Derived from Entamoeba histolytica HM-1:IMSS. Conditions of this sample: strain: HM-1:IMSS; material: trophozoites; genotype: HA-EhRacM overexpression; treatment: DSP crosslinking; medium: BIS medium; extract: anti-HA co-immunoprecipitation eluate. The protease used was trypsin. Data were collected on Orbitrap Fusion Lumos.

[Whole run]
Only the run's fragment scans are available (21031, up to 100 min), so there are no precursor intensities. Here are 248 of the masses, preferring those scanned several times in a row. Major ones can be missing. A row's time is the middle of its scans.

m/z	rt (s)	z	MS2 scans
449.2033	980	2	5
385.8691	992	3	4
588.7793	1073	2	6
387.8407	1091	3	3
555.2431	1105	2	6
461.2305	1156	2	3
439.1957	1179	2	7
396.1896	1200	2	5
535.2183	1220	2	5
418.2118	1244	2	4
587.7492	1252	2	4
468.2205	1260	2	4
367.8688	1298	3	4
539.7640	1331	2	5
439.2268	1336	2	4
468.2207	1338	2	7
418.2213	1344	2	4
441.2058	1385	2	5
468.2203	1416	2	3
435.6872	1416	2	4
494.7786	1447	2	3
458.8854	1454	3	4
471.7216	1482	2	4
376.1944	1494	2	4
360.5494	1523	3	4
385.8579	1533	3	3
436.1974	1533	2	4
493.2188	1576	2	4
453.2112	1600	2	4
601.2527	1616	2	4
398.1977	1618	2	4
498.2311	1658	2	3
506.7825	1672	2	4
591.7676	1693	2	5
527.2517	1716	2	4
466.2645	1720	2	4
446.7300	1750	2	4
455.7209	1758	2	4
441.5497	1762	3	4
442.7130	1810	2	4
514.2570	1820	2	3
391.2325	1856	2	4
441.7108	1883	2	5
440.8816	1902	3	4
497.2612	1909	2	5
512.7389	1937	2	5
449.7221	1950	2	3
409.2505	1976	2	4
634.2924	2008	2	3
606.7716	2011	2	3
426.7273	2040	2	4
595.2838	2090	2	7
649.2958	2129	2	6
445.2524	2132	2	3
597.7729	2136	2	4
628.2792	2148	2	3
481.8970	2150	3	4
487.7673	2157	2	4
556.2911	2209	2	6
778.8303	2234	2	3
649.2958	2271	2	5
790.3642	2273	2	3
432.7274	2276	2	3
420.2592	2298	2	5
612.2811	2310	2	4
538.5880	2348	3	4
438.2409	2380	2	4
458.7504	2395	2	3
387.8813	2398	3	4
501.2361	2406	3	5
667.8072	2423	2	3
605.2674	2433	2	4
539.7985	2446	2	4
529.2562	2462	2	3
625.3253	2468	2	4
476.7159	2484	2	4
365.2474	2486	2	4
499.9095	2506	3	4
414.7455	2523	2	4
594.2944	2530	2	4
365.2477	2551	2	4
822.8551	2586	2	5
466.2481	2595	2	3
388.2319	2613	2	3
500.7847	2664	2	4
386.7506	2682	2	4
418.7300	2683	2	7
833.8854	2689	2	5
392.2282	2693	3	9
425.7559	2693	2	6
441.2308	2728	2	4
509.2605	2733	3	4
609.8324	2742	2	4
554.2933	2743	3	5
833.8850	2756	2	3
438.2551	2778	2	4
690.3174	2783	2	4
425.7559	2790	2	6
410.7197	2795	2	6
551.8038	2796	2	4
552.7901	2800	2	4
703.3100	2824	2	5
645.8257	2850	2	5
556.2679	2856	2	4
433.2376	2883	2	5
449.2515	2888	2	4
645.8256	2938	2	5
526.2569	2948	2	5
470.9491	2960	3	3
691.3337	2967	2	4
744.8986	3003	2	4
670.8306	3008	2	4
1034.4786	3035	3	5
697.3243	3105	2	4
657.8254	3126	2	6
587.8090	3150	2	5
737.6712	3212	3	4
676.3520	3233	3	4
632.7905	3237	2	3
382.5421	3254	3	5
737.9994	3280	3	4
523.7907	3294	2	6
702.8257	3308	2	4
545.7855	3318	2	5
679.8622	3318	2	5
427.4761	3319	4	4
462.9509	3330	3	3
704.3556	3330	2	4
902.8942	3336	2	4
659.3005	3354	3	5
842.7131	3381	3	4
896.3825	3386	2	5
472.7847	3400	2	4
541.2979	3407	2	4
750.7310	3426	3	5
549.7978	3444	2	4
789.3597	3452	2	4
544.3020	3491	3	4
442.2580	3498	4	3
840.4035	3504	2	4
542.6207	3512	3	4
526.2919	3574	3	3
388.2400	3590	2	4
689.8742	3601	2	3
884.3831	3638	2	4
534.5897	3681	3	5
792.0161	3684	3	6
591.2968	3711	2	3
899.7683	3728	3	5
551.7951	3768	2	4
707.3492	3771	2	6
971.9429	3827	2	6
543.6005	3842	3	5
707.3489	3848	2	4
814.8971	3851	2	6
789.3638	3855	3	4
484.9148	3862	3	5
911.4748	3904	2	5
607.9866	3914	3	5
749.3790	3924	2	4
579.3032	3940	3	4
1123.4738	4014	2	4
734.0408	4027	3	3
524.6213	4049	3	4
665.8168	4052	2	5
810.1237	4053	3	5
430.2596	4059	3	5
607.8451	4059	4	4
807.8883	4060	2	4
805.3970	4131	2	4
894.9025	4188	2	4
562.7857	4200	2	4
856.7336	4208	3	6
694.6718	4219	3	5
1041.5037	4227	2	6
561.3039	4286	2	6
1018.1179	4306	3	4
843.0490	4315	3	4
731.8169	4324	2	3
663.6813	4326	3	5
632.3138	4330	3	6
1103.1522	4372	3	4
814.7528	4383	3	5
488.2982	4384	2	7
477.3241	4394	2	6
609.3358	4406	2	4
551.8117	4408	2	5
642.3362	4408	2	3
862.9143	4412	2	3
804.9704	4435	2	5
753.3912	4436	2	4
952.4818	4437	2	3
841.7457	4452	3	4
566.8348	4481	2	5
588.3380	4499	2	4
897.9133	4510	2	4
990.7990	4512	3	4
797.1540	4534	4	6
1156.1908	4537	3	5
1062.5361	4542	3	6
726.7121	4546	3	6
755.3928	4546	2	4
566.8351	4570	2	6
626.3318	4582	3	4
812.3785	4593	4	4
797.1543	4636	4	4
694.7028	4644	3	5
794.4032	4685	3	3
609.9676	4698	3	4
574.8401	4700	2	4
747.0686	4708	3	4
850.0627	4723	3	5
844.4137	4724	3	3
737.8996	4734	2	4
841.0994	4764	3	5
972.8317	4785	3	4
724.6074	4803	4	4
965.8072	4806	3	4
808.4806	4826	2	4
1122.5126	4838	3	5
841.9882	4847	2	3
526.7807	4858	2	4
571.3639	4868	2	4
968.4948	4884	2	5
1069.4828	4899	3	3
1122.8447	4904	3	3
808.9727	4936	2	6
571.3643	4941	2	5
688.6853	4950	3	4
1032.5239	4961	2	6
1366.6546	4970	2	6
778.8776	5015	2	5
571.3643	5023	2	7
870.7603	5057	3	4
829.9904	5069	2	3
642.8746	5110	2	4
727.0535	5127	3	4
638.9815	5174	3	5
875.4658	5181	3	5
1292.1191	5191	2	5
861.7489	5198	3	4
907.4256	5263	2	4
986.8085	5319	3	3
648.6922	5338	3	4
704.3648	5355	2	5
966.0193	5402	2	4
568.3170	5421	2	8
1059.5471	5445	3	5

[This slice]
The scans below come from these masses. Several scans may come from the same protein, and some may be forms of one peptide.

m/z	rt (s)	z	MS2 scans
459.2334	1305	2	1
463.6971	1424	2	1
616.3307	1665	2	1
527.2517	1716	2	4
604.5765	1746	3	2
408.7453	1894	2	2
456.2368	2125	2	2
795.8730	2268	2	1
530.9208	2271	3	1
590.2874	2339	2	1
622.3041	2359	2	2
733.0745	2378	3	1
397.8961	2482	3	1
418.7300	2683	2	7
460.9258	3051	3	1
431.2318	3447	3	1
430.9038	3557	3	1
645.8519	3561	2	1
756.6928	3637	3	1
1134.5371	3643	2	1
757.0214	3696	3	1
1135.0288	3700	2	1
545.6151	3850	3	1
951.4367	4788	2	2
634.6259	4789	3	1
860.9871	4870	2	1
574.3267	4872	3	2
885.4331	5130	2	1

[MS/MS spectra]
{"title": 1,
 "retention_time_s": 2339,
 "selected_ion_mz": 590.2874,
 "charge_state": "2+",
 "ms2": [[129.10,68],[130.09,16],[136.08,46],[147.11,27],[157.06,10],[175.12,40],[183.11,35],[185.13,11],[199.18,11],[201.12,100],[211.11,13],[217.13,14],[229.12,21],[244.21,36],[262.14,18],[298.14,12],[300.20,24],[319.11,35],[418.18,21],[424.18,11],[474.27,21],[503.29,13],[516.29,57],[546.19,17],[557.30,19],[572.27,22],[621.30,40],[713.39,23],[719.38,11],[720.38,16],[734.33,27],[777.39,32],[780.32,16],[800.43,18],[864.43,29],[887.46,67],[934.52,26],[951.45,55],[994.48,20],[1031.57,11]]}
Top candidate: EVSSGVM[Oxidation]ALDR
Confidence: high, 99%
Peak annotations: y1 at 175.12 | y4 at 474.27 | y5 at 621.30 | y7 at 777.39 | y9 at 951.45 | b2 at 229.12 | y5-CH4SO at 557.30 | y7-CH4SO at 713.39 | y8-CH4SO at 800.43 | y9-CH4SO at 887.46 | b2-H2O at 211.11 | b3-H2O at 298.14 | a2 at 201.12

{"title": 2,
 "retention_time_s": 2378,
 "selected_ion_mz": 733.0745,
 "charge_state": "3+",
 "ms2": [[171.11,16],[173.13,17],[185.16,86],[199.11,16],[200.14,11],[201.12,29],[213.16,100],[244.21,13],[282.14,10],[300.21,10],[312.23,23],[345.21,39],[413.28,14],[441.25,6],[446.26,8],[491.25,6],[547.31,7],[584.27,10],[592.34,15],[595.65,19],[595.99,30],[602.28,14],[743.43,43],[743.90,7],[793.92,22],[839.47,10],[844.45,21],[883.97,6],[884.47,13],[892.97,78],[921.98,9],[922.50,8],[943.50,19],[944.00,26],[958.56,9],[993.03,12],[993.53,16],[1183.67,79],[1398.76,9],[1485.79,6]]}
Top candidate: LVVTPTTSSQPQSKPVTTPTK
Confidence: high, 99%
Peak annotations: y3 at 345.21 | y4 at 446.26 | y5 at 547.31 | y7 at 743.43 | y9 at 958.56 | y11 at 1183.67 | y11 2+ at 592.34 | y13 at 1398.76 | y14 at 1485.79 | y15 2+ at 793.92 | y16 2+ at 844.45 | y17 2+ at 892.97 | y18 2+ at 943.50 | y19 2+ at 993.03 | b2 at 213.16 | b3 at 312.23 | b4 at 413.28 | y17-H2O 2+ at 883.97 | y17-NH3 2+ at 884.47 | a2 at 185.16 | internal TP-CO at 171.11 | internal VT-CO at 173.13 | internal TP at 199.11 | internal VT at 201.12 | internal PQSK at 441.25 | internal PTTSSQ at 602.28 | y18 2+ isotope at 944.00 | y19 2+ isotope at 993.53

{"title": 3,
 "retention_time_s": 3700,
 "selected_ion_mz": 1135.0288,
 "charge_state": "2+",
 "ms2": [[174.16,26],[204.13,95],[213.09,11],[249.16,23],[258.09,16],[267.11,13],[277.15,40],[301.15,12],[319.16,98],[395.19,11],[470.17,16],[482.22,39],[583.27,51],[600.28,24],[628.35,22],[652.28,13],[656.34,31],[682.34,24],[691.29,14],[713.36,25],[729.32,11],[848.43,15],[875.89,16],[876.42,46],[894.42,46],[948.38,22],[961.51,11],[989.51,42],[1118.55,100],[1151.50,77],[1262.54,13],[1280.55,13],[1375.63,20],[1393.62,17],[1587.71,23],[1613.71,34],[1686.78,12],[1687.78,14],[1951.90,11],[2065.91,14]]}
Top candidate: YLIEHGYLEPC[Carbamidomethyl]PDVTYN[Deamidated]GK
Confidence: high, 99%
Peak annotations: y2 at 204.13 | y3 at 319.16 | y4 at 482.22 | y5 at 583.27 | y6 at 682.34 | y8 at 894.42 | y10 at 1151.50 | y11 at 1280.55 | y12 at 1393.62 | y14 at 1613.71 | y15 2+ at 875.89 | b2 at 277.15 | b5 at 656.34 | b6 at 713.36 | b7 at 876.42 | b8 at 989.51 | b9 at 1118.55 | b11 at 1375.63 | b13 at 1587.71 | b14 at 1686.78 | b17 at 2065.91 | y3-H2O at 301.15 | y11-H2O at 1262.54 | a2 at 249.16 | a5 at 628.35 | a7 at 848.43 | a8 at 961.51 | internal PD at 213.09 | internal PC[Carbamidomethyl] at 258.09 | internal EH at 267.11 | internal PC[Carbamidomethyl]PD at 470.17 | internal PDVTYN[Deamidated] at 691.29 | b14 isotope at 1687.78

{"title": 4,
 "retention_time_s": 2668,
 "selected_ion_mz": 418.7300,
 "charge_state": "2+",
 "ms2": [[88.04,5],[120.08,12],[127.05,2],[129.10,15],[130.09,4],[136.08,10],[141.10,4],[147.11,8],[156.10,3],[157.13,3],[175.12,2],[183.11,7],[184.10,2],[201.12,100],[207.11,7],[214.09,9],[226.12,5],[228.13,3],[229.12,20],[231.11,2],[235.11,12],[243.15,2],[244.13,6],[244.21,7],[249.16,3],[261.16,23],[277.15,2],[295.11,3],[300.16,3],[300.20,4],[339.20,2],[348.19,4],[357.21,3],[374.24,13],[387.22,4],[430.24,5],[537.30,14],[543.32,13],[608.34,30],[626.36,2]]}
Top candidate: DLAYLNK
Confidence: high, 99%
Peak annotations: y1 at 147.11 | y2 at 261.16 | y3 at 374.24 | y4 at 537.30 | y5 at 608.34 | b2 at 229.12 | b3 at 300.16 | y1-H2O at 129.10 | y1-NH3 at 130.09 | y2-H2O at 243.15 | y2-NH3 at 244.13 | y3-NH3 at 357.21 | a1 at 88.04 | a2 at 201.12 | internal AY-CO at 207.11 | internal LN at 228.13 | internal AY at 235.11 | internal YL-CO at 249.16 | internal YL at 277.15 | internal LAY at 348.19 | imm. Y at 136.08

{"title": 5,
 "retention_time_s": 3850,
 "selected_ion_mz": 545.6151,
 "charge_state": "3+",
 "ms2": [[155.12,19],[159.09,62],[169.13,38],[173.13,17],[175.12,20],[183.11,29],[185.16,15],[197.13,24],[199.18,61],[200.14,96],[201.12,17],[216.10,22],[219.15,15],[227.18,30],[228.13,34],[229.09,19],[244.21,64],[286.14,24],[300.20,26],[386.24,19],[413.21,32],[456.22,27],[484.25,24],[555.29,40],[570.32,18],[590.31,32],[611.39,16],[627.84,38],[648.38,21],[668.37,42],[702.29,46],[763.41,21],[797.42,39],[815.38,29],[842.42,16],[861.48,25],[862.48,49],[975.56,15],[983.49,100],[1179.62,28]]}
Top candidate: NLNNPVWELAAHEK
Confidence: high, 99%
Peak annotations: y3 at 413.21 | y4 at 484.25 | y5 at 555.29 | y6 at 668.37 | y7 at 797.42 | y8 at 983.49 | y10 at 1179.62 | y10 2+ at 590.31 | b2 at 228.13 | b4 at 456.22 | a2 at 200.14 | internal PV-CO at 169.13 | internal PV at 197.13 | internal NN at 229.09 | imm. W at 159.09

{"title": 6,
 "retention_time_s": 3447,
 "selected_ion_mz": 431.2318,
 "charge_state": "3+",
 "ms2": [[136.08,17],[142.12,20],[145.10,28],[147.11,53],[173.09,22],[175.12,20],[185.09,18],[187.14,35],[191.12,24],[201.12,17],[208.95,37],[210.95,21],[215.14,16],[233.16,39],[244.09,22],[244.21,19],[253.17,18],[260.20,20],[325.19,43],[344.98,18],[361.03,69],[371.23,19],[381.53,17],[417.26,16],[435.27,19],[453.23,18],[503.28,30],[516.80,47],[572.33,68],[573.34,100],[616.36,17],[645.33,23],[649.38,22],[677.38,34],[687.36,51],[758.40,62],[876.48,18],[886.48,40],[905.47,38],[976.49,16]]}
Top candidate: ITTAFAN[Deamidated]HFLR
Confidence: high, 99%
Peak annotations: y1 at 175.12 | y3 at 435.27 | y4 at 572.33 | y5 at 687.36 | y6 at 758.40 | y7 at 905.47 | y7 2+ at 453.23 | y8 at 976.49 | b2 at 215.14 | y3-H2O at 417.26 | a2 at 187.14

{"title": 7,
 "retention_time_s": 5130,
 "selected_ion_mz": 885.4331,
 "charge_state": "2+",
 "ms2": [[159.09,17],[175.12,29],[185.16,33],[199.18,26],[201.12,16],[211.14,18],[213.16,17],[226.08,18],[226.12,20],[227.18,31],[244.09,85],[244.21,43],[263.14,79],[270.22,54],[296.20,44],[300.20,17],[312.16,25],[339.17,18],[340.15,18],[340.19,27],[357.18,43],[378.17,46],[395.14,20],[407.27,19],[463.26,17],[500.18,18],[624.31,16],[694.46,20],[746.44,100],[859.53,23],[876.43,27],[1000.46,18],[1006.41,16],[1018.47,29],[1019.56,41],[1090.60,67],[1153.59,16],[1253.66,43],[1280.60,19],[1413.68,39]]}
Top candidate: QDIC[Carbamidomethyl]YAC[Carbamidomethyl]LPLEFLK
Confidence: high, 99%
Peak annotations: y3 at 407.27 | y6 at 746.44 | y7 at 859.53 | y8 at 1019.56 | y9 at 1090.60 | y10 at 1253.66 | y11 at 1413.68 | b2 at 244.09 | b3 at 357.18 | b2-H2O at 226.08 | b3-H2O at 339.17 | b3-NH3 at 340.15 | b4-NH3 at 500.18 | b8-H2O at 1006.41 | precursor-H2O 2+ at 876.43 | internal LP at 211.14 | internal PLE at 340.19 | internal C[Carbamidomethyl]YA at 395.14

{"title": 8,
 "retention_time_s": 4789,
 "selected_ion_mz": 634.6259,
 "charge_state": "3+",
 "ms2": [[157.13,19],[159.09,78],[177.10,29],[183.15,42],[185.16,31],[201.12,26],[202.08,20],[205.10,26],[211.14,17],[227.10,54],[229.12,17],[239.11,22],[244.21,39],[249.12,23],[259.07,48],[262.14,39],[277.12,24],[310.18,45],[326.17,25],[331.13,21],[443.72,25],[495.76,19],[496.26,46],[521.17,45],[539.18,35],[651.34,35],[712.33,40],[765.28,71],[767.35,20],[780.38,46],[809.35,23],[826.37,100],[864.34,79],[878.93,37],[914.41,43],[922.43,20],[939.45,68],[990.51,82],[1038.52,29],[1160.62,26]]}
Top candidate: EM[Oxidation]FDPEVVLNSEWYK
Confidence: high, 99%
Peak annotations: y2 at 310.18 | y3 at 496.26 | y5 at 712.33 | y6 at 826.37 | y7 at 939.45 | y8 at 1038.52 | b4 at 539.18 | b6 at 765.28 | b7 at 864.34 | y6-NH3 at 809.35 | y7-NH3 at 922.43 | b2-H2O at 259.07 | b4-H2O at 521.17 | internal EV-CO at 201.12 | internal NS at 202.08 | internal PE at 227.10 | internal EV at 229.12 | internal PEV at 326.17 | internal NSE at 331.13 | imm. W at 159.09
Likely also present: FGWDTHGLPIEFEIDK (3+), giving b2 at 205.10 | y2 at 262.14 | y5 at 651.34 | y6 at 780.38 | b8 at 914.41 | y8 at 990.51 | y10 at 1160.62

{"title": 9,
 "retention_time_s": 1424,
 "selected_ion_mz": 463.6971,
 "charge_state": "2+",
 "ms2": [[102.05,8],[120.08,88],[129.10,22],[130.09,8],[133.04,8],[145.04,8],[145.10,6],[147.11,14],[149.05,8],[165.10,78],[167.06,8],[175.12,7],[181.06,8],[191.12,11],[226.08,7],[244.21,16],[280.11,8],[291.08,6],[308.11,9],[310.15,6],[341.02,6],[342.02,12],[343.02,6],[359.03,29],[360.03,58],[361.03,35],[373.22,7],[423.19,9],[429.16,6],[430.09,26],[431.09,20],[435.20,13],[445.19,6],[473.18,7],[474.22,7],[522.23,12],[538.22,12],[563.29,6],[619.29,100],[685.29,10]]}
Top candidate: FC[Carbamidomethyl]PSC[Carbamidomethyl]GAK
Confidence: medium, 80%
Peak annotations: y1 at 147.11 | y4 at 435.20 | y5 at 522.23 | y6 at 619.29 | y6 2+ at 310.15 | b2 at 308.11 | y1-H2O at 129.10 | y1-NH3 at 130.09 | a2 at 280.11 | internal PSC[Carbamidomethyl]GA at 473.18 | imm. F at 120.08 | imm. C(cam) at 133.04

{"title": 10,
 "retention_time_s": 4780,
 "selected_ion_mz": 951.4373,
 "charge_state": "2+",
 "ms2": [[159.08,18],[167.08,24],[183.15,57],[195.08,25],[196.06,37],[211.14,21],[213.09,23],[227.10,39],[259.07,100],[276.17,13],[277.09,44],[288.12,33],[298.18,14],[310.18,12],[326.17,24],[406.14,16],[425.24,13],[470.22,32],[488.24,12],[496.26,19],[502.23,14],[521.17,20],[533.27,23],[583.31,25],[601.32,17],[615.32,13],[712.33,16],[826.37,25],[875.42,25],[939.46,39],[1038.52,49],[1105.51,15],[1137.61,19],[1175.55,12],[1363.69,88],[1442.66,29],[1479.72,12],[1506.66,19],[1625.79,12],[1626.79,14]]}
The same neutral mass as scan 8, at another charge and at about the same time. Shared peaks include that scan's y2, y3, y5, y6, y7 and y8.
Top candidate: EM[Oxidation]FDPEVVLNSEWYK
Confidence: high, 99%
Peak annotations: y2 at 310.18 | y3 at 496.26 | y5 at 712.33 | y6 at 826.37 | y7 at 939.46 | y8 at 1038.52 | y11 at 1363.69 | y13 at 1625.79 | b2 at 277.09 | b2-CH4SO at 213.09 | b2-H2O at 259.07 | b3-H2O at 406.14 | b4-H2O at 521.17 | internal PE at 227.10 | internal PEV at 326.17 | internal PEVV at 425.24 | y13 isotope at 1626.79

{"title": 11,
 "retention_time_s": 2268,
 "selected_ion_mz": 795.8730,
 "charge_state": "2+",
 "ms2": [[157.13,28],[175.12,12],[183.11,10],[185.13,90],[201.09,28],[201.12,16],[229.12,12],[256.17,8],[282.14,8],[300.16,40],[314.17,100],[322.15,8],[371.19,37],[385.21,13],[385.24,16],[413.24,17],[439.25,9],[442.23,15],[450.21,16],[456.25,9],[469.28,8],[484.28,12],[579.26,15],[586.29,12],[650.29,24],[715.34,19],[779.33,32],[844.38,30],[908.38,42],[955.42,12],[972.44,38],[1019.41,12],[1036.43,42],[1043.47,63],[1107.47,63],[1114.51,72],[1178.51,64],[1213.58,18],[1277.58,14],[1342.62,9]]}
Top candidate: IAEVAAQEEAEQM[Oxidation]R
Confidence: high, 99%
Peak annotations: y1 at 175.12 | y2 at 322.15 | y3 at 450.21 | y4 at 579.26 | y5 at 650.29 | y6 at 779.33 | y7 at 908.38 | y8 at 1036.43 | y9 at 1107.47 | y10 at 1178.51 | y11 at 1277.58 | b2 at 185.13 | b3 at 314.17 | b4 at 413.24 | b5 at 484.28 | y5-CH4SO at 586.29 | y6-CH4SO at 715.34 | y7-CH4SO at 844.38 | y8-CH4SO at 972.44 | y8-NH3 at 1019.41 | y9-CH4SO at 1043.47 | y10-CH4SO at 1114.51 | y11-CH4SO at 1213.58 | y12-CH4SO at 1342.62 | a2 at 157.13 | a4 at 385.24 | internal AE at 201.09 | internal EV-CO at 201.12 | internal EV at 229.12 | internal AEV-H2O at 282.14 | internal AEV at 300.16 | internal AEVA at 371.19

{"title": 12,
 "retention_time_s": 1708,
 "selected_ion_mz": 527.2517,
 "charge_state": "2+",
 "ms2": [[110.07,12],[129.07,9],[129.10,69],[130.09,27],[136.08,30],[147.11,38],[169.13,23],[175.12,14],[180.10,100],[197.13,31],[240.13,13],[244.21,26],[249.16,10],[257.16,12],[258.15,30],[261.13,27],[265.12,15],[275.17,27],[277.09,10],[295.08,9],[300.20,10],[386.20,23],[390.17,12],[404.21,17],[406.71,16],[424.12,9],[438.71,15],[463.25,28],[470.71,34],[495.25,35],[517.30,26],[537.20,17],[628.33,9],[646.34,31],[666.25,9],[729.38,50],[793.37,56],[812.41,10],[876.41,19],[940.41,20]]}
Top candidate: LM[Oxidation]M[Oxidation]ELEQK
Confidence: high, 99%
Peak annotations: y1 at 147.11 | y2 at 275.17 | y3 at 404.21 | y4 at 517.30 | y5 at 646.34 | y6 at 793.37 | y7 at 940.41 | y7 2+ at 470.71 | b2 at 261.13 | b4 at 537.20 | y1-H2O at 129.10 | y1-NH3 at 130.09 | y2-H2O at 257.16 | y2-NH3 at 258.15 | y3-H2O at 386.20 | y5-H2O at 628.33 | y6-CH4SO at 729.38 | y7-CH4SO at 876.41 | y7-CH4SO 2+ at 438.71 | b2-CH4SO at 197.13 | precursor-CH4SO 2+ at 495.25 | internal M[Oxidation]EL at 390.17 | internal M[Oxidation]M[Oxidation]E at 424.12

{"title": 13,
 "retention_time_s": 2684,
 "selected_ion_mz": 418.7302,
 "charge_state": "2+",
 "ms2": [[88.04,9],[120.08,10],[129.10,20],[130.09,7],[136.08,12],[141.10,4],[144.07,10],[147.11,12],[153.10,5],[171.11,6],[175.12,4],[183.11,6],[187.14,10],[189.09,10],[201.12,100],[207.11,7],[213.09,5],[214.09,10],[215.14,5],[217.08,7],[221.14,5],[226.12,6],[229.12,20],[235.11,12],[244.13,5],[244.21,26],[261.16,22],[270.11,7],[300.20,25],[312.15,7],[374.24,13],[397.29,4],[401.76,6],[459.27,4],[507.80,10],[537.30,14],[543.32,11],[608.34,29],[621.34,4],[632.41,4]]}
Same precursor as scan 4 and at about the same time. Recurring here: scan 4's b2, y1, y2, y3, y4 and y5.
Top candidate: DLAYLNK
Confidence: high, 99%
Peak annotations: y1 at 147.11 | y2 at 261.16 | y3 at 374.24 | y4 at 537.30 | y5 at 608.34 | b2 at 229.12 | y1-H2O at 129.10 | y1-NH3 at 130.09 | y2-NH3 at 244.13 | a1 at 88.04 | a2 at 201.12 | internal AY-CO at 207.11 | internal AY at 235.11 | imm. Y at 136.08

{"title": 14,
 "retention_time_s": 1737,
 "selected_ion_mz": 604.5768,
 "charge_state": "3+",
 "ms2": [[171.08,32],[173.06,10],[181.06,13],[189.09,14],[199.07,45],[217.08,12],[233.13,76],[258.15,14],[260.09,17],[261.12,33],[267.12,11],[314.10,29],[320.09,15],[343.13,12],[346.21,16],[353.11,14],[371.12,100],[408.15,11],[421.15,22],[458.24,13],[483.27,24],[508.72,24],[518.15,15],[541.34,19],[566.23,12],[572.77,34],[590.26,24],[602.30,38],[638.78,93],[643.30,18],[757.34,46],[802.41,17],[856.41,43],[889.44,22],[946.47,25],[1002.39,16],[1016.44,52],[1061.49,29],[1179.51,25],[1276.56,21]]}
Top candidate: ESDGM[Oxidation]PYC[Carbamidomethyl]VNC[Carbamidomethyl]HAQK
Confidence: high, 99%
Peak annotations: y3 at 346.21 | y4 at 483.27 | y5 at 643.30 | y6 at 757.34 | y7 at 856.41 | y8 at 1016.44 | y8 2+ at 508.72 | y9 at 1179.51 | y9 2+ at 590.26 | y10 at 1276.56 | y10 2+ at 638.78 | b2 at 217.08 | y2-NH3 at 258.15 | b2-H2O at 199.07 | b3-H2O at 314.10 | b4-H2O at 371.12 | b5-H2O at 518.15 | a2 at 189.09 | internal DG at 173.06 | internal PY-CO at 233.13 | internal SDG at 260.09 | internal PY at 261.12 | internal DGM[Oxidation] at 320.09 | internal PYC[Carbamidomethyl] at 421.15

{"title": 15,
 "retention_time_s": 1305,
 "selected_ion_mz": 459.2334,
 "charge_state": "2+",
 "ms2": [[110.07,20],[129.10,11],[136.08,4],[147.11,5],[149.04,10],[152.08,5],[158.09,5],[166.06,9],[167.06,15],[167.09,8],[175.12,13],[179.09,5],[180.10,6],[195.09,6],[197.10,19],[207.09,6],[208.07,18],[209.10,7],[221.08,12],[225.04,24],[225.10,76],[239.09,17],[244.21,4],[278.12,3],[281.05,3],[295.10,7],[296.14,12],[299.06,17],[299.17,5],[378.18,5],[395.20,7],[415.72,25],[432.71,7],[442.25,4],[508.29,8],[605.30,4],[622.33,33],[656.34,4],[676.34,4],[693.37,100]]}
Top candidate: SHANLYGR
Confidence: high, 99%
Peak annotations: y1 at 175.12 | y3 at 395.20 | y4 at 508.29 | y5 at 622.33 | y6 at 693.37 | y7 2+ at 415.72 | b2 at 225.10 | b3 at 296.14 | y1-NH3 at 158.09 | y3-NH3 at 378.18 | y5-NH3 at 605.30 | y6-NH3 at 676.34 | b2-H2O at 207.09 | b3-H2O at 278.12 | a2 at 197.10 | internal HA at 209.10 | internal ANL at 299.17 | imm. H at 110.07 | imm. Y at 136.08

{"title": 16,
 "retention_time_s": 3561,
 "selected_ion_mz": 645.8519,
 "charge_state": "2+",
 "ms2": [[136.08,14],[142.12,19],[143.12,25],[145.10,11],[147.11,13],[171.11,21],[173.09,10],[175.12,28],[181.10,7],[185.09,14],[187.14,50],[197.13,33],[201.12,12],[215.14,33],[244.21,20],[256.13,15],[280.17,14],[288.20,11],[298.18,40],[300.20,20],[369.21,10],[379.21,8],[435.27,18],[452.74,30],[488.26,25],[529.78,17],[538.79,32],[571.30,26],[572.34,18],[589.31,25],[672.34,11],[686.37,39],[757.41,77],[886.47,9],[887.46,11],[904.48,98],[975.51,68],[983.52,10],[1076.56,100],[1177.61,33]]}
Against scan 6, the neutral mass is about 0.98 Da lighter. Recurring here: scan 6's b2, y1, y3 and y4. Shifted by that mass, divided by the ion's charge: that scan's y5 to 686.37, y6 to 757.41, y7 to 904.48, y7 2+ to 452.74, y8 to 975.51.
Top candidate: ITTAFANHFLR
Confidence: high, 99%
Peak annotations: y1 at 175.12 | y2 at 288.20 | y3 at 435.27 | y4 at 572.34 | y5 at 686.37 | y6 at 757.41 | y6 2+ at 379.21 | y7 at 904.48 | y7 2+ at 452.74 | y8 at 975.51 | y8 2+ at 488.26 | y9 at 1076.56 | y9 2+ at 538.79 | y10 at 1177.61 | y10 2+ at 589.31 | b2 at 215.14 | y7-NH3 at 887.46 | y9-H2O 2+ at 529.78 | b2-H2O at 197.13 | b3-H2O at 298.18 | b4-H2O at 369.21 | a2 at 187.14 | internal TA-CO at 145.10 | internal TA at 173.09
Likely also present: TC[Carbamidomethyl]TVSEEFPTITPNQGR (3+), giving y5 at 571.30 | y6 at 672.34 | y8 at 886.47 | y9 at 983.52

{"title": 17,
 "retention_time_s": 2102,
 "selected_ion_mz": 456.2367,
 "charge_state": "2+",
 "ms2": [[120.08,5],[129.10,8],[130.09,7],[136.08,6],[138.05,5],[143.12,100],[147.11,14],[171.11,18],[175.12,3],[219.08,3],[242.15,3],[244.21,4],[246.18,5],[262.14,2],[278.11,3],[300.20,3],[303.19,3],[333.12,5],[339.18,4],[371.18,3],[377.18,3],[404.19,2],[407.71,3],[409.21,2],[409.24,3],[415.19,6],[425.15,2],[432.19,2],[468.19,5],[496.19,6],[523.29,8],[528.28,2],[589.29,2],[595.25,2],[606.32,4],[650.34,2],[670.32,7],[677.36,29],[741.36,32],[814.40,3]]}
Top candidate: GIAM[Oxidation]NYVK
Confidence: high, 99%
Peak annotations: y1 at 147.11 | y2 at 246.18 | y3 at 409.24 | y4 at 523.29 | y5 at 670.32 | y6 at 741.36 | y6 2+ at 371.18 | b2 at 171.11 | b3 at 242.15 | y1-H2O at 129.10 | y1-NH3 at 130.09 | y5-CH4SO at 606.32 | y6-CH4SO at 677.36 | y6-CH4SO 2+ at 339.18 | a2 at 143.12 | internal AM[Oxidation] at 219.08 | internal NY at 278.11 | internal AM[Oxidation]N at 333.12 | internal NYV at 377.18 | internal M[Oxidation]NY at 425.15 | internal AM[Oxidation]NY at 496.19 | imm. Y at 136.08

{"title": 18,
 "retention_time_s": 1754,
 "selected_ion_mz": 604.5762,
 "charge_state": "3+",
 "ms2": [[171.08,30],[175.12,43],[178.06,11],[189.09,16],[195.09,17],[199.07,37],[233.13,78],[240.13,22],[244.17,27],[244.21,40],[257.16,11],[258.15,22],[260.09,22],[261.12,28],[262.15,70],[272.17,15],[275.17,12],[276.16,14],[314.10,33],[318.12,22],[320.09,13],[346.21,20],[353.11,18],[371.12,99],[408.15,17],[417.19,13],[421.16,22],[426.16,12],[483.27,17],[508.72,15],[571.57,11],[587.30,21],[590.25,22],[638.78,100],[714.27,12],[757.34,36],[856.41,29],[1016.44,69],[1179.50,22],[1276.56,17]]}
Same precursor as scan 14 and at about the same time. Recurring here: that scan's y6, y7, y8, y8 2+, y9, y9 2+, y10 and y10 2+.
Top candidate: ESDGM[Oxidation]PYC[Carbamidomethyl]VNC[Carbamidomethyl]HAQK
Confidence: high, 99%
Peak annotations: y2 at 275.17 | y3 at 346.21 | y4 at 483.27 | y6 at 757.34 | y7 at 856.41 | y8 at 1016.44 | y8 2+ at 508.72 | y9 at 1179.50 | y9 2+ at 590.25 | y10 at 1276.56 | y10 2+ at 638.78 | y2-H2O at 257.16 | y2-NH3 at 258.15 | b2-H2O at 199.07 | b3-H2O at 314.10 | b4-H2O at 371.12 | a2 at 189.09 | internal PY-CO at 233.13 | internal SDG at 260.09 | internal PY at 261.12 | internal DGM[Oxidation] at 320.09 | internal PYC[Carbamidomethyl] at 421.16

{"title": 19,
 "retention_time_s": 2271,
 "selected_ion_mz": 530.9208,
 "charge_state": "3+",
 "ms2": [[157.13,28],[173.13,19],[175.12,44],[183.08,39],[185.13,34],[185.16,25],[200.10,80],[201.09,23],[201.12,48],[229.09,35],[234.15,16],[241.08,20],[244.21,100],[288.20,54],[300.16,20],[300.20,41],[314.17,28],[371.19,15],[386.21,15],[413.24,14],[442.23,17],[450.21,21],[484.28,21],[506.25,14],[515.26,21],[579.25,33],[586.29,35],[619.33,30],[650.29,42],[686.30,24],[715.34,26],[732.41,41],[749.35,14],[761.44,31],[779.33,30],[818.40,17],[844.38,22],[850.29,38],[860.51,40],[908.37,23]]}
Same neutral mass as scan 11, at another charge and at about the same time. Shared peaks include scan 11's b4, b5, y1, y3, y4, y5, y6 and y7.
Top candidate: IAEVAAQEEAEQM[Oxidation]R
Confidence: high, 99%
Peak annotations: y1 at 175.12 | y3 at 450.21 | y4 at 579.25 | y5 at 650.29 | y6 at 779.33 | y7 at 908.37 | b2 at 185.13 | b3 at 314.17 | b4 at 413.24 | b5 at 484.28 | y3-CH4SO at 386.21 | y4-CH4SO at 515.26 | y5-CH4SO at 586.29 | y6-CH4SO at 715.34 | y7-CH4SO at 844.38 | a2 at 157.13 | internal AEV at 300.16 | internal AEVA at 371.19

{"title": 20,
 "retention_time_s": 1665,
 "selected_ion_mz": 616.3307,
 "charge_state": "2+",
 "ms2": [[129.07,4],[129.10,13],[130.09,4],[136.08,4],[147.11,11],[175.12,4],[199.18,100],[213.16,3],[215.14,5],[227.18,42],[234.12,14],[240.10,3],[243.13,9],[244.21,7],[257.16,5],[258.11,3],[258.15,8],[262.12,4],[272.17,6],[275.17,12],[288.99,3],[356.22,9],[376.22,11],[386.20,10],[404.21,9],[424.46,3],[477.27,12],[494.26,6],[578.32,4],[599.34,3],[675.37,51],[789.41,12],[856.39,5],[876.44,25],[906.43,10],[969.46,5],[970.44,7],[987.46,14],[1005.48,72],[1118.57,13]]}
Top candidate: IIESNPTTTQK
Confidence: high, 99%
Peak annotations: y1 at 147.11 | y2 at 275.17 | y3 at 376.22 | y4 at 477.27 | y5 at 578.32 | y6 at 675.37 | y7 at 789.41 | y8 at 876.44 | y9 at 1005.48 | y10 at 1118.57 | b2 at 227.18 | b3 at 356.22 | y1-H2O at 129.10 | y1-NH3 at 130.09 | y2-H2O at 257.16 | y2-NH3 at 258.15 | y7-H2O 2+ at 386.20 | y9-H2O at 987.46 | a2 at 199.18 | internal IE-CO at 215.14 | internal IE at 243.13

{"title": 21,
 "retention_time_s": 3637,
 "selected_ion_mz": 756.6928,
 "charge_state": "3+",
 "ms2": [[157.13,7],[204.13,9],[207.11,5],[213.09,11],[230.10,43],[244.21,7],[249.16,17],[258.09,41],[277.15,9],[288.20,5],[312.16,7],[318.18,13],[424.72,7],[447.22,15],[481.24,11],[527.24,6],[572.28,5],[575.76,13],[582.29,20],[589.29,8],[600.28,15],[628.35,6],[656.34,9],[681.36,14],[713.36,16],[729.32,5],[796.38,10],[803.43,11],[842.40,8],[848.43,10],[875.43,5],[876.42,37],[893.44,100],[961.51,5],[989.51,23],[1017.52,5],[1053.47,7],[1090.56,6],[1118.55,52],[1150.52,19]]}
Relative to scan 3, this peptide measures about 0.99 Da lighter. The peaks in common include scan 3's b2, b5, b6, b7, b8, b9 and y2. Shifted by that mass: scan 3's y3 to 318.18, y4 to 481.24, y5 to 582.29, y6 to 681.36, y8 to 893.44.
Top candidate: YLIEHGYLEPC[Carbamidomethyl]PDVTYNGK
Confidence: high, 99%
Peak annotations: y2 at 204.13 | y3 at 318.18 | y4 at 481.24 | y5 at 582.29 | y6 at 681.36 | y7 at 796.38 | y8 at 893.44 | y8 2+ at 447.22 | y9 at 1053.47 | y9 2+ at 527.24 | y10 at 1150.52 | y10 2+ at 575.76 | b2 at 277.15 | b5 at 656.34 | b6 at 713.36 | b7 at 876.42 | b8 at 989.51 | b9 at 1118.55 | y8-H2O at 875.43 | a2 at 249.16 | a5 at 628.35 | a7 at 848.43 | a8 at 961.51 | a9 at 1090.56 | internal PD at 213.09 | internal PC[Carbamidomethyl]-CO at 230.10 | internal PC[Carbamidomethyl] at 258.09 | internal PDV at 312.16

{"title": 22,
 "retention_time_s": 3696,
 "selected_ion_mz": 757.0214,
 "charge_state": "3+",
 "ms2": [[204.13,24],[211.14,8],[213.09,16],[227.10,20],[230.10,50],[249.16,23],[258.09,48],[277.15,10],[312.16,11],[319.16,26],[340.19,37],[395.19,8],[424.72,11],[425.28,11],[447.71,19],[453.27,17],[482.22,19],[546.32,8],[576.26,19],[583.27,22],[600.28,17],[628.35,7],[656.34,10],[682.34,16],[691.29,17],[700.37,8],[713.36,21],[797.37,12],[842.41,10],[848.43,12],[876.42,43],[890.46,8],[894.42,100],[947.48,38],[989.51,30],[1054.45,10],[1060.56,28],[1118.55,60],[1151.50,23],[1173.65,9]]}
The same neutral mass as scan 3, in a different charge state and at about the same time. The peaks in common include scan 3's b9, y2, y3, y4, y5, y6, y8 and y10.
Top candidate: YLIEHGYLEPC[Carbamidomethyl]PDVTYN[Deamidated]GK
Confidence: high, 99%
Peak annotations: y2 at 204.13 | y3 at 319.16 | y4 at 482.22 | y5 at 583.27 | y6 at 682.34 | y7 at 797.37 | y8 at 894.42 | y8 2+ at 447.71 | y9 at 1054.45 | y10 at 1151.50 | y10 2+ at 576.26 | b2 at 277.15 | b5 at 656.34 | b6 at 713.36 | b7 at 876.42 | b8 at 989.51 | b9 at 1118.55 | a2 at 249.16 | a5 at 628.35 | a7 at 848.43 | internal PD at 213.09 | internal EP at 227.10 | internal PC[Carbamidomethyl]-CO at 230.10 | internal PC[Carbamidomethyl] at 258.09 | internal PDV at 312.16 | internal LEP at 340.19 | internal PDVTYN[Deamidated] at 691.29

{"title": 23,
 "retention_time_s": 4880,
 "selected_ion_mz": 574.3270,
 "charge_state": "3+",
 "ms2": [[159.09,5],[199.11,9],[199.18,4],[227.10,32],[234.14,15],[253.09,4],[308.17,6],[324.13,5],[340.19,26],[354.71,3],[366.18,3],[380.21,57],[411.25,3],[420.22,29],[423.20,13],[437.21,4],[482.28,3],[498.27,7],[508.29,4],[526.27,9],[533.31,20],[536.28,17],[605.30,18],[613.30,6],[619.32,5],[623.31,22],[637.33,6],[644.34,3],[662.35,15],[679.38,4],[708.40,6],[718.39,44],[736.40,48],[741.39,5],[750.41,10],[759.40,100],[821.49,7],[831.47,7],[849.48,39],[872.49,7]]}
Top candidate: VAHDISLLIPEIWSK
Confidence: high, 99%
Peak annotations: y2 at 234.14 | y3 at 420.22 | y4 at 533.31 | y5 at 662.35 | y6 at 759.40 | y6 2+ at 380.21 | y7 at 872.49 | b3 at 308.17 | b4 at 423.20 | b5 at 536.28 | b6 at 623.31 | b7 at 736.40 | b8 at 849.48 | y5-H2O at 644.34 | y6-H2O at 741.39 | b6-H2O at 605.30 | b7-H2O at 718.39 | b8-H2O at 831.47 | a5 at 508.29 | a7 at 708.40 | a8 at 821.49 | internal PE-CO at 199.11 | internal PE at 227.10 | internal HD at 253.09 | internal AHD at 324.13 | internal IPE at 340.19 | internal HDI at 366.18 | internal AHDI at 437.21 | internal PEIW at 526.27 | internal PEIWS at 613.30 | imm. W at 159.09

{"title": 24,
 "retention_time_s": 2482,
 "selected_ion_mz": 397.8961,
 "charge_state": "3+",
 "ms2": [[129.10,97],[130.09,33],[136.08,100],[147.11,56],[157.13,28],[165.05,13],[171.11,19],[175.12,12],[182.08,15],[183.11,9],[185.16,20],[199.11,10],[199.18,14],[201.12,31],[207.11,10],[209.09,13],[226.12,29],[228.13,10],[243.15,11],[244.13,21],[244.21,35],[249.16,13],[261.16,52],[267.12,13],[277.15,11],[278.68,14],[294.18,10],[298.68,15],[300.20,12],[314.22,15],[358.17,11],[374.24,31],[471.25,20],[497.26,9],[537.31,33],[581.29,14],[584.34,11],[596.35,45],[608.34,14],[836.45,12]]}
Compared with scan 13, this peptide measures about 355.22 Da heavier. The peaks in common include scan 13's y1, y2, y3, y4 and y5. Moved by the same mass: scan 13's b2 to 584.34 (b5 here).
Top candidate: LNKDLAYLNK
Confidence: high, 99%
Peak annotations: y1 at 147.11 | y2 at 261.16 | y3 at 374.24 | y4 at 537.31 | y5 at 608.34 | y7 at 836.45 | b2 at 228.13 | b4 at 471.25 | b5 at 584.34 | y1-H2O at 129.10 | y1-NH3 at 130.09 | y2-H2O at 243.15 | y2-NH3 at 244.13 | internal YL-CO at 249.16 | internal YL at 277.15 | internal NKD at 358.17 | imm. Y at 136.08

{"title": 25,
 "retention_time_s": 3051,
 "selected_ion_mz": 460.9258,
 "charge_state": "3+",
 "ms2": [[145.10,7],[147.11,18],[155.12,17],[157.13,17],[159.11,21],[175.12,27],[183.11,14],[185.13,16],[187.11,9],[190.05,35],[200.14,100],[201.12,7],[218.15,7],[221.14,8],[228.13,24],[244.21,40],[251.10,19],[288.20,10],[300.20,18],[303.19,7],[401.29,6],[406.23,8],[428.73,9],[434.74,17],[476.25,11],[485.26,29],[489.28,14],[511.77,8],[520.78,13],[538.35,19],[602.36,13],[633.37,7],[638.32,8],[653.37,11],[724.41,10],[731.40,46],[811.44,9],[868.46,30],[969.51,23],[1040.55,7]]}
Top candidate: NILATGSADHIIR
Confidence: high, 99%
Peak annotations: y1 at 175.12 | y2 at 288.20 | y3 at 401.29 | y4 at 538.35 | y5 at 653.37 | y6 at 724.41 | y7 at 811.44 | y7 2+ at 406.23 | y8 at 868.46 | y8 2+ at 434.74 | y9 at 969.51 | y9 2+ at 485.26 | y10 at 1040.55 | y10 2+ at 520.78 | b2 at 228.13 | y9-H2O 2+ at 476.25 | y10-H2O 2+ at 511.77 | a2 at 200.14 | internal LA-CO at 157.13 | internal LA at 185.13

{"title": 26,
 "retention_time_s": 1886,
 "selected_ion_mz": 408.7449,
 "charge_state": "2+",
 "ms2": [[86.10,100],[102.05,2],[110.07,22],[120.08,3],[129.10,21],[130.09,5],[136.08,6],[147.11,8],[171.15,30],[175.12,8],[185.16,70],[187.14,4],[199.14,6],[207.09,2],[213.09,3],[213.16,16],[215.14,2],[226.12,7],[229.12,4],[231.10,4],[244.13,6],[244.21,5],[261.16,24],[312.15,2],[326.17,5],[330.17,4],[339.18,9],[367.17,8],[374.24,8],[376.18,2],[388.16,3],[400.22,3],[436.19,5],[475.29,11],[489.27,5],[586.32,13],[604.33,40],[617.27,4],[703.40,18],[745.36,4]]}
Top candidate: LVETLNK
Confidence: high, 99%
Peak annotations: y1 at 147.11 | y2 at 261.16 | y3 at 374.24 | y4 at 475.29 | y5 at 604.33 | y6 at 703.40 | b2 at 213.16 | y1-H2O at 129.10 | y1-NH3 at 130.09 | y2-NH3 at 244.13 | y5-H2O at 586.32 | a2 at 185.16 | internal TL-CO at 187.14 | internal ET-H2O at 213.09 | internal TL at 215.14 | internal VE at 229.12 | internal ET at 231.10 | internal VET-H2O at 312.15 | internal VET at 330.17 | imm. L/I at 86.10 | imm. E at 102.05

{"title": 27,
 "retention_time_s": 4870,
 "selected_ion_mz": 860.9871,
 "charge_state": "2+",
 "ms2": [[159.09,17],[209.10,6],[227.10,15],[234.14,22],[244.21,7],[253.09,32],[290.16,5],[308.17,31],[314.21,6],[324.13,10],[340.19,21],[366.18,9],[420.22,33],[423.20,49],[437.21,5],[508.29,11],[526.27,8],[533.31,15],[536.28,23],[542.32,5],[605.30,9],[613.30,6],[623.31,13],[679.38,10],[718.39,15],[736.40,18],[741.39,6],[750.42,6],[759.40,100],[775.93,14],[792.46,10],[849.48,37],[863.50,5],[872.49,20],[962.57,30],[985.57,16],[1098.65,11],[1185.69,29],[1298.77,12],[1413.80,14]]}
The same neutral mass as scan 23, at another charge and at about the same time. The peaks in common include scan 23's b6, b7, b8, y2, y3, y4, y6 and y7.
Top candidate: VAHDISLLIPEIWSK
Confidence: high, 99%
Peak annotations: y2 at 234.14 | y3 at 420.22 | y4 at 533.31 | y6 at 759.40 | y7 at 872.49 | y8 at 985.57 | y9 at 1098.65 | y10 at 1185.69 | y11 at 1298.77 | y12 at 1413.80 | y13 2+ at 775.93 | b3 at 308.17 | b4 at 423.20 | b5 at 536.28 | b6 at 623.31 | b7 at 736.40 | b8 at 849.48 | b9 at 962.57 | y6-H2O at 741.39 | b3-H2O at 290.16 | b6-H2O at 605.30 | b7-H2O at 718.39 | a5 at 508.29 | internal AH at 209.10 | internal PE at 227.10 | internal HD at 253.09 | internal ISL at 314.21 | internal AHD at 324.13 | internal IPE at 340.19 | internal HDI at 366.18 | internal AHDI at 437.21 | internal PEIW at 526.27 | internal PEIWS at 613.30 | imm. W at 159.09

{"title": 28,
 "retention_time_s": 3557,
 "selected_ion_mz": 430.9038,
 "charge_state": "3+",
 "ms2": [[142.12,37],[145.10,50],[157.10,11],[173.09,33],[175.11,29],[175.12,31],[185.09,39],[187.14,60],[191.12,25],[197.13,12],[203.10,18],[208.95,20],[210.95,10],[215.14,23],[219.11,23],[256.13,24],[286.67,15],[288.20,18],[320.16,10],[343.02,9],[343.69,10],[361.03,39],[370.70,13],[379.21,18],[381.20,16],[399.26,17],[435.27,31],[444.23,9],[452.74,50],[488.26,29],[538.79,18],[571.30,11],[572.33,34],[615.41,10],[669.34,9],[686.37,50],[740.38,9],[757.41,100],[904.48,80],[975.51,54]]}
The same neutral mass as scan 16, in a different charge state and at about the same time. The peaks in common include scan 16's y5, y6, y6 2+, y7, y7 2+, y8, y8 2+ and y9 2+.
Top candidate: ITTAFANHFLR
Confidence: high, 99%
Peak annotations: y1 at 175.12 | y2 at 288.20 | y3 at 435.27 | y4 at 572.33 | y4 2+ at 286.67 | y5 at 686.37 | y5 2+ at 343.69 | y6 at 757.41 | y6 2+ at 379.21 | y7 at 904.48 | y7 2+ at 452.74 | y8 at 975.51 | y8 2+ at 488.26 | y9 2+ at 538.79 | b2 at 215.14 | y5-NH3 at 669.34 | y6-NH3 at 740.38 | y6-NH3 2+ at 370.70 | y7-NH3 2+ at 444.23 | b2-H2O at 197.13 | a2 at 187.14 | internal TA-CO at 145.10 | internal TA at 173.09 | internal TT-CO at 175.11 | internal TT-H2O at 185.09 | internal AF-CO at 191.12 | internal TT at 203.10 | internal AF at 219.11 | internal TAF at 320.16

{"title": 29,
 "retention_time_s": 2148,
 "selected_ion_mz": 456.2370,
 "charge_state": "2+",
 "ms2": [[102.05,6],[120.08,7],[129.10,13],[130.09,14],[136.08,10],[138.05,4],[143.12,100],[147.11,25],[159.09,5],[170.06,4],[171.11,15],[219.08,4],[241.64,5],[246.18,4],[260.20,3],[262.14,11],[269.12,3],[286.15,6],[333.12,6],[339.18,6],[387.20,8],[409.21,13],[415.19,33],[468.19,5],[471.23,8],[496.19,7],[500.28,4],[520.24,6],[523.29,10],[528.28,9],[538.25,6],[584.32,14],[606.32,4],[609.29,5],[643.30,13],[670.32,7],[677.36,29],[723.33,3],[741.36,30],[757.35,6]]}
The same precursor as scan 17. Recurring here: scan 17's b2, y1, y2, y4, y5 and y6.
Top candidate: GIAM[Oxidation]NYVK
Confidence: high, 99%
Peak annotations: y1 at 147.11 | y2 at 246.18 | y4 at 523.29 | y5 at 670.32 | y6 at 741.36 | b2 at 171.11 | y1-H2O at 129.10 | y1-NH3 at 130.09 | y5-CH4SO at 606.32 | y6-CH4SO at 677.36 | a2 at 143.12 | internal AM[Oxidation] at 219.08 | internal AM[Oxidation]N at 333.12 | internal AM[Oxidation]NY at 496.19 | imm. Y at 136.08
Likely also present: REEIDNAEFDK (3+), giving y2 at 262.14 | b2 at 286.15 | y3 at 409.21 | b3 at 415.19 | b4 at 528.28 | y4 at 538.25 | y5 at 609.29 | b5 at 643.30 | y6 at 723.33 | b6 at 757.35

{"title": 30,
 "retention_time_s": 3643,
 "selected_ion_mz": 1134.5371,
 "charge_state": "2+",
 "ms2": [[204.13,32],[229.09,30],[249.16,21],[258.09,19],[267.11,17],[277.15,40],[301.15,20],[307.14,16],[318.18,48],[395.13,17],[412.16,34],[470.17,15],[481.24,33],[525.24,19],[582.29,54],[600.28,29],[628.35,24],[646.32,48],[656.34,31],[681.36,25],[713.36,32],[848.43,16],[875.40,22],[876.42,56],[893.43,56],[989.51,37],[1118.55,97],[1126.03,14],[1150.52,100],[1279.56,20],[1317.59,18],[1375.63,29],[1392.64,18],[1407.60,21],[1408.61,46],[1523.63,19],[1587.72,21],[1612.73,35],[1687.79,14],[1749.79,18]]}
The same neutral mass as scan 21, in a different charge state and at about the same time. Shared peaks include scan 21's b9, y2, y3, y4, y5, y6, y8 and y10.
Top candidate: YLIEHGYLEPC[Carbamidomethyl]PDVTYNGK
Confidence: high, 99%
Peak annotations: y2 at 204.13 | y3 at 318.18 | y4 at 481.24 | y5 at 582.29 | y6 at 681.36 | y8 at 893.43 | y10 at 1150.52 | y11 at 1279.56 | y12 at 1392.64 | y14 at 1612.73 | y15 at 1749.79 | y15 2+ at 875.40 | b2 at 277.15 | b5 at 656.34 | b6 at 713.36 | b7 at 876.42 | b8 at 989.51 | b9 at 1118.55 | b11 at 1375.63 | b13 at 1587.72 | y3-NH3 at 301.15 | a2 at 249.16 | a5 at 628.35 | a7 at 848.43 | precursor-NH3 2+ at 1126.03 | internal PC[Carbamidomethyl] at 258.09 | internal EH at 267.11 | internal PC[Carbamidomethyl]PD at 470.17

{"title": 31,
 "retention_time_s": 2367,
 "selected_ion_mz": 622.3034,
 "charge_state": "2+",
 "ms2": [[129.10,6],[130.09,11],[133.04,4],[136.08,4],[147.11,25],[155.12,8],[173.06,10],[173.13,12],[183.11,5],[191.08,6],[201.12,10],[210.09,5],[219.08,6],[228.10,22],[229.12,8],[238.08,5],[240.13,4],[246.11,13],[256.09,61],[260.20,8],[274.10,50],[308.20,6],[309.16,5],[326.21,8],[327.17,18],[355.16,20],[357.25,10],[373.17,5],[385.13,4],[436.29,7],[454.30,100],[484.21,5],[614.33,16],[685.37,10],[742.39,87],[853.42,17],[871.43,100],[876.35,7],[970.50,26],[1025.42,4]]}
Top candidate: DGTVEGAC[Carbamidomethyl]PPLK
Confidence: high, 99%
Peak annotations: y1 at 147.11 | y2 at 260.20 | y3 at 357.25 | y4 at 454.30 | y5 at 614.33 | y6 at 685.37 | y7 at 742.39 | y8 at 871.43 | y9 at 970.50 | b2 at 173.06 | b3 at 274.10 | b4 at 373.17 | y1-H2O at 129.10 | y1-NH3 at 130.09 | y4-H2O at 436.29 | y8-H2O at 853.42 | b3-H2O at 256.09 | b4-H2O at 355.16 | b5-H2O at 484.21 | a3 at 246.11 | internal TV-CO at 173.13 | internal TV-H2O at 183.11 | internal TV at 201.12 | internal VE at 229.12 | internal PPL at 308.20 | imm. C(cam) at 133.04

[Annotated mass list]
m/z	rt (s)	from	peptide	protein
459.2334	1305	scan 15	SHANLYGR	LIM zinc finger domain containing protein (C4M2D4)
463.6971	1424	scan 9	FC[Carbamidomethyl]PSC[Carbamidomethyl]GAK (uncertain)	LIM zinc finger domain containing protein (C4LZW4), if the peptide is right
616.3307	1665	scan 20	IIESNPTTTQK	LIM zinc finger domain containing protein (C4M2D4)
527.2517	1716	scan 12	LM[Oxidation]M[Oxidation]ELEQK	LIM zinc finger domain containing protein (C4M2D4)
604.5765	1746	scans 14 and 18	ESDGM[Oxidation]PYC[Carbamidomethyl]VNC[Carbamidomethyl]HAQK	LIM zinc finger domain containing protein (C4LZW4)
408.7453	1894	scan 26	LVETLNK	PEPCK2
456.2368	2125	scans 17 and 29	GIAM[Oxidation]NYVK	PEPCK2 (or a close relative)
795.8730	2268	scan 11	IAEVAAQEEAEQM[Oxidation]R	LIM zinc finger domain containing protein (C4LZW4)
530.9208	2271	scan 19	IAEVAAQEEAEQM[Oxidation]R	LIM zinc finger domain containing protein (C4LZW4)
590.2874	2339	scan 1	EVSSGVM[Oxidation]ALDR	LIM zinc finger domain containing protein (C4M2D4)
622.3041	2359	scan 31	DGTVEGAC[Carbamidomethyl]PPLK	PEPCK2 (or a close relative)
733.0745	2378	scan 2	LVVTPTTSSQPQSKPVTTPTK	LIM zinc finger domain containing protein (C4M2D4)
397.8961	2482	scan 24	LNKDLAYLNK	PEPCK2 (or a close relative)
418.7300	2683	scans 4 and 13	DLAYLNK	PEPCK2 (or a close relative)
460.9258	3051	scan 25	NILATGSADHIIR	WD domain containing protein (C4M4Z9)
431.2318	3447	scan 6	ITTAFAN[Deamidated]HFLR	PEPCK2 (or a close relative)
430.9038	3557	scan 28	ITTAFANHFLR	PEPCK2 (or a close relative)
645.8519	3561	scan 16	ITTAFANHFLR	PEPCK2 (or a close relative)
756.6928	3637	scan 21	YLIEHGYLEPC[Carbamidomethyl]PDVTYNGK	PEPCK2 (or a close relative)
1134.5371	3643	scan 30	YLIEHGYLEPC[Carbamidomethyl]PDVTYNGK	PEPCK2 (or a close relative)
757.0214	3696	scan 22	YLIEHGYLEPC[Carbamidomethyl]PDVTYN[Deamidated]GK	PEPCK2 (or a close relative)
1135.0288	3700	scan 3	YLIEHGYLEPC[Carbamidomethyl]PDVTYN[Deamidated]GK	PEPCK2 (or a close relative)
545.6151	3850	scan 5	NLNNPVWELAAHEK	WD domain containing protein (C4M4Z9)
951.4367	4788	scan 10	EM[Oxidation]FDPEVVLNSEWYK	PEPCK2 (or a close relative)
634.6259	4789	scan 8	EM[Oxidation]FDPEVVLNSEWYK	PEPCK2 (or a close relative)
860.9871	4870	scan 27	VAHDISLLIPEIWSK	PEPCK2 (or a close relative)
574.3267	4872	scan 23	VAHDISLLIPEIWSK	PEPCK2 (or a close relative)
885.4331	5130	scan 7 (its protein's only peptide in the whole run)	QDIC[Carbamidomethyl]YAC[Carbamidomethyl]LPLEFLK	Uncharacterized protein (B1N4F3) (rests on one peptide)

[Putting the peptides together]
- Scans 1, 2, 12, 15 and 20: 5 peptides of LIM zinc finger domain containing protein (EHI_158150, C4M2D4). These scans cover residues 22-37, 92-112, 147-157 and 220-230 of its 323 residues.
- Scans 3, 4, 6, 8, 10, 13, 16, 17, 21, 22, 23, 24, 26, 27, 28, 29, 30 and 31: 9 peptides of PPi-type phosphoenolpyruvate carboxykinase 2 (PEPCK2, C4M1E4). These scans cover residues 922-936, 946-964, 975-985, 1023-1042, 1065-1079, 1093-1102 and 1110-1116 of its 1153 residues. 8 of the peptides could also come from a close relative.
- Scans 5 and 25: 2 peptides of WD domain containing protein (EHI_035080, C4M4Z9). These scans cover residues 213-225 and 320-333 of its 405 residues.
- Scans 11, 14, 18 and 19: 2 peptides of LIM zinc finger domain containing protein (EHI_194520, C4LZW4). These scans cover residues 49-63 and 98-111 of its 148 residues. Scan 9 may belong here too.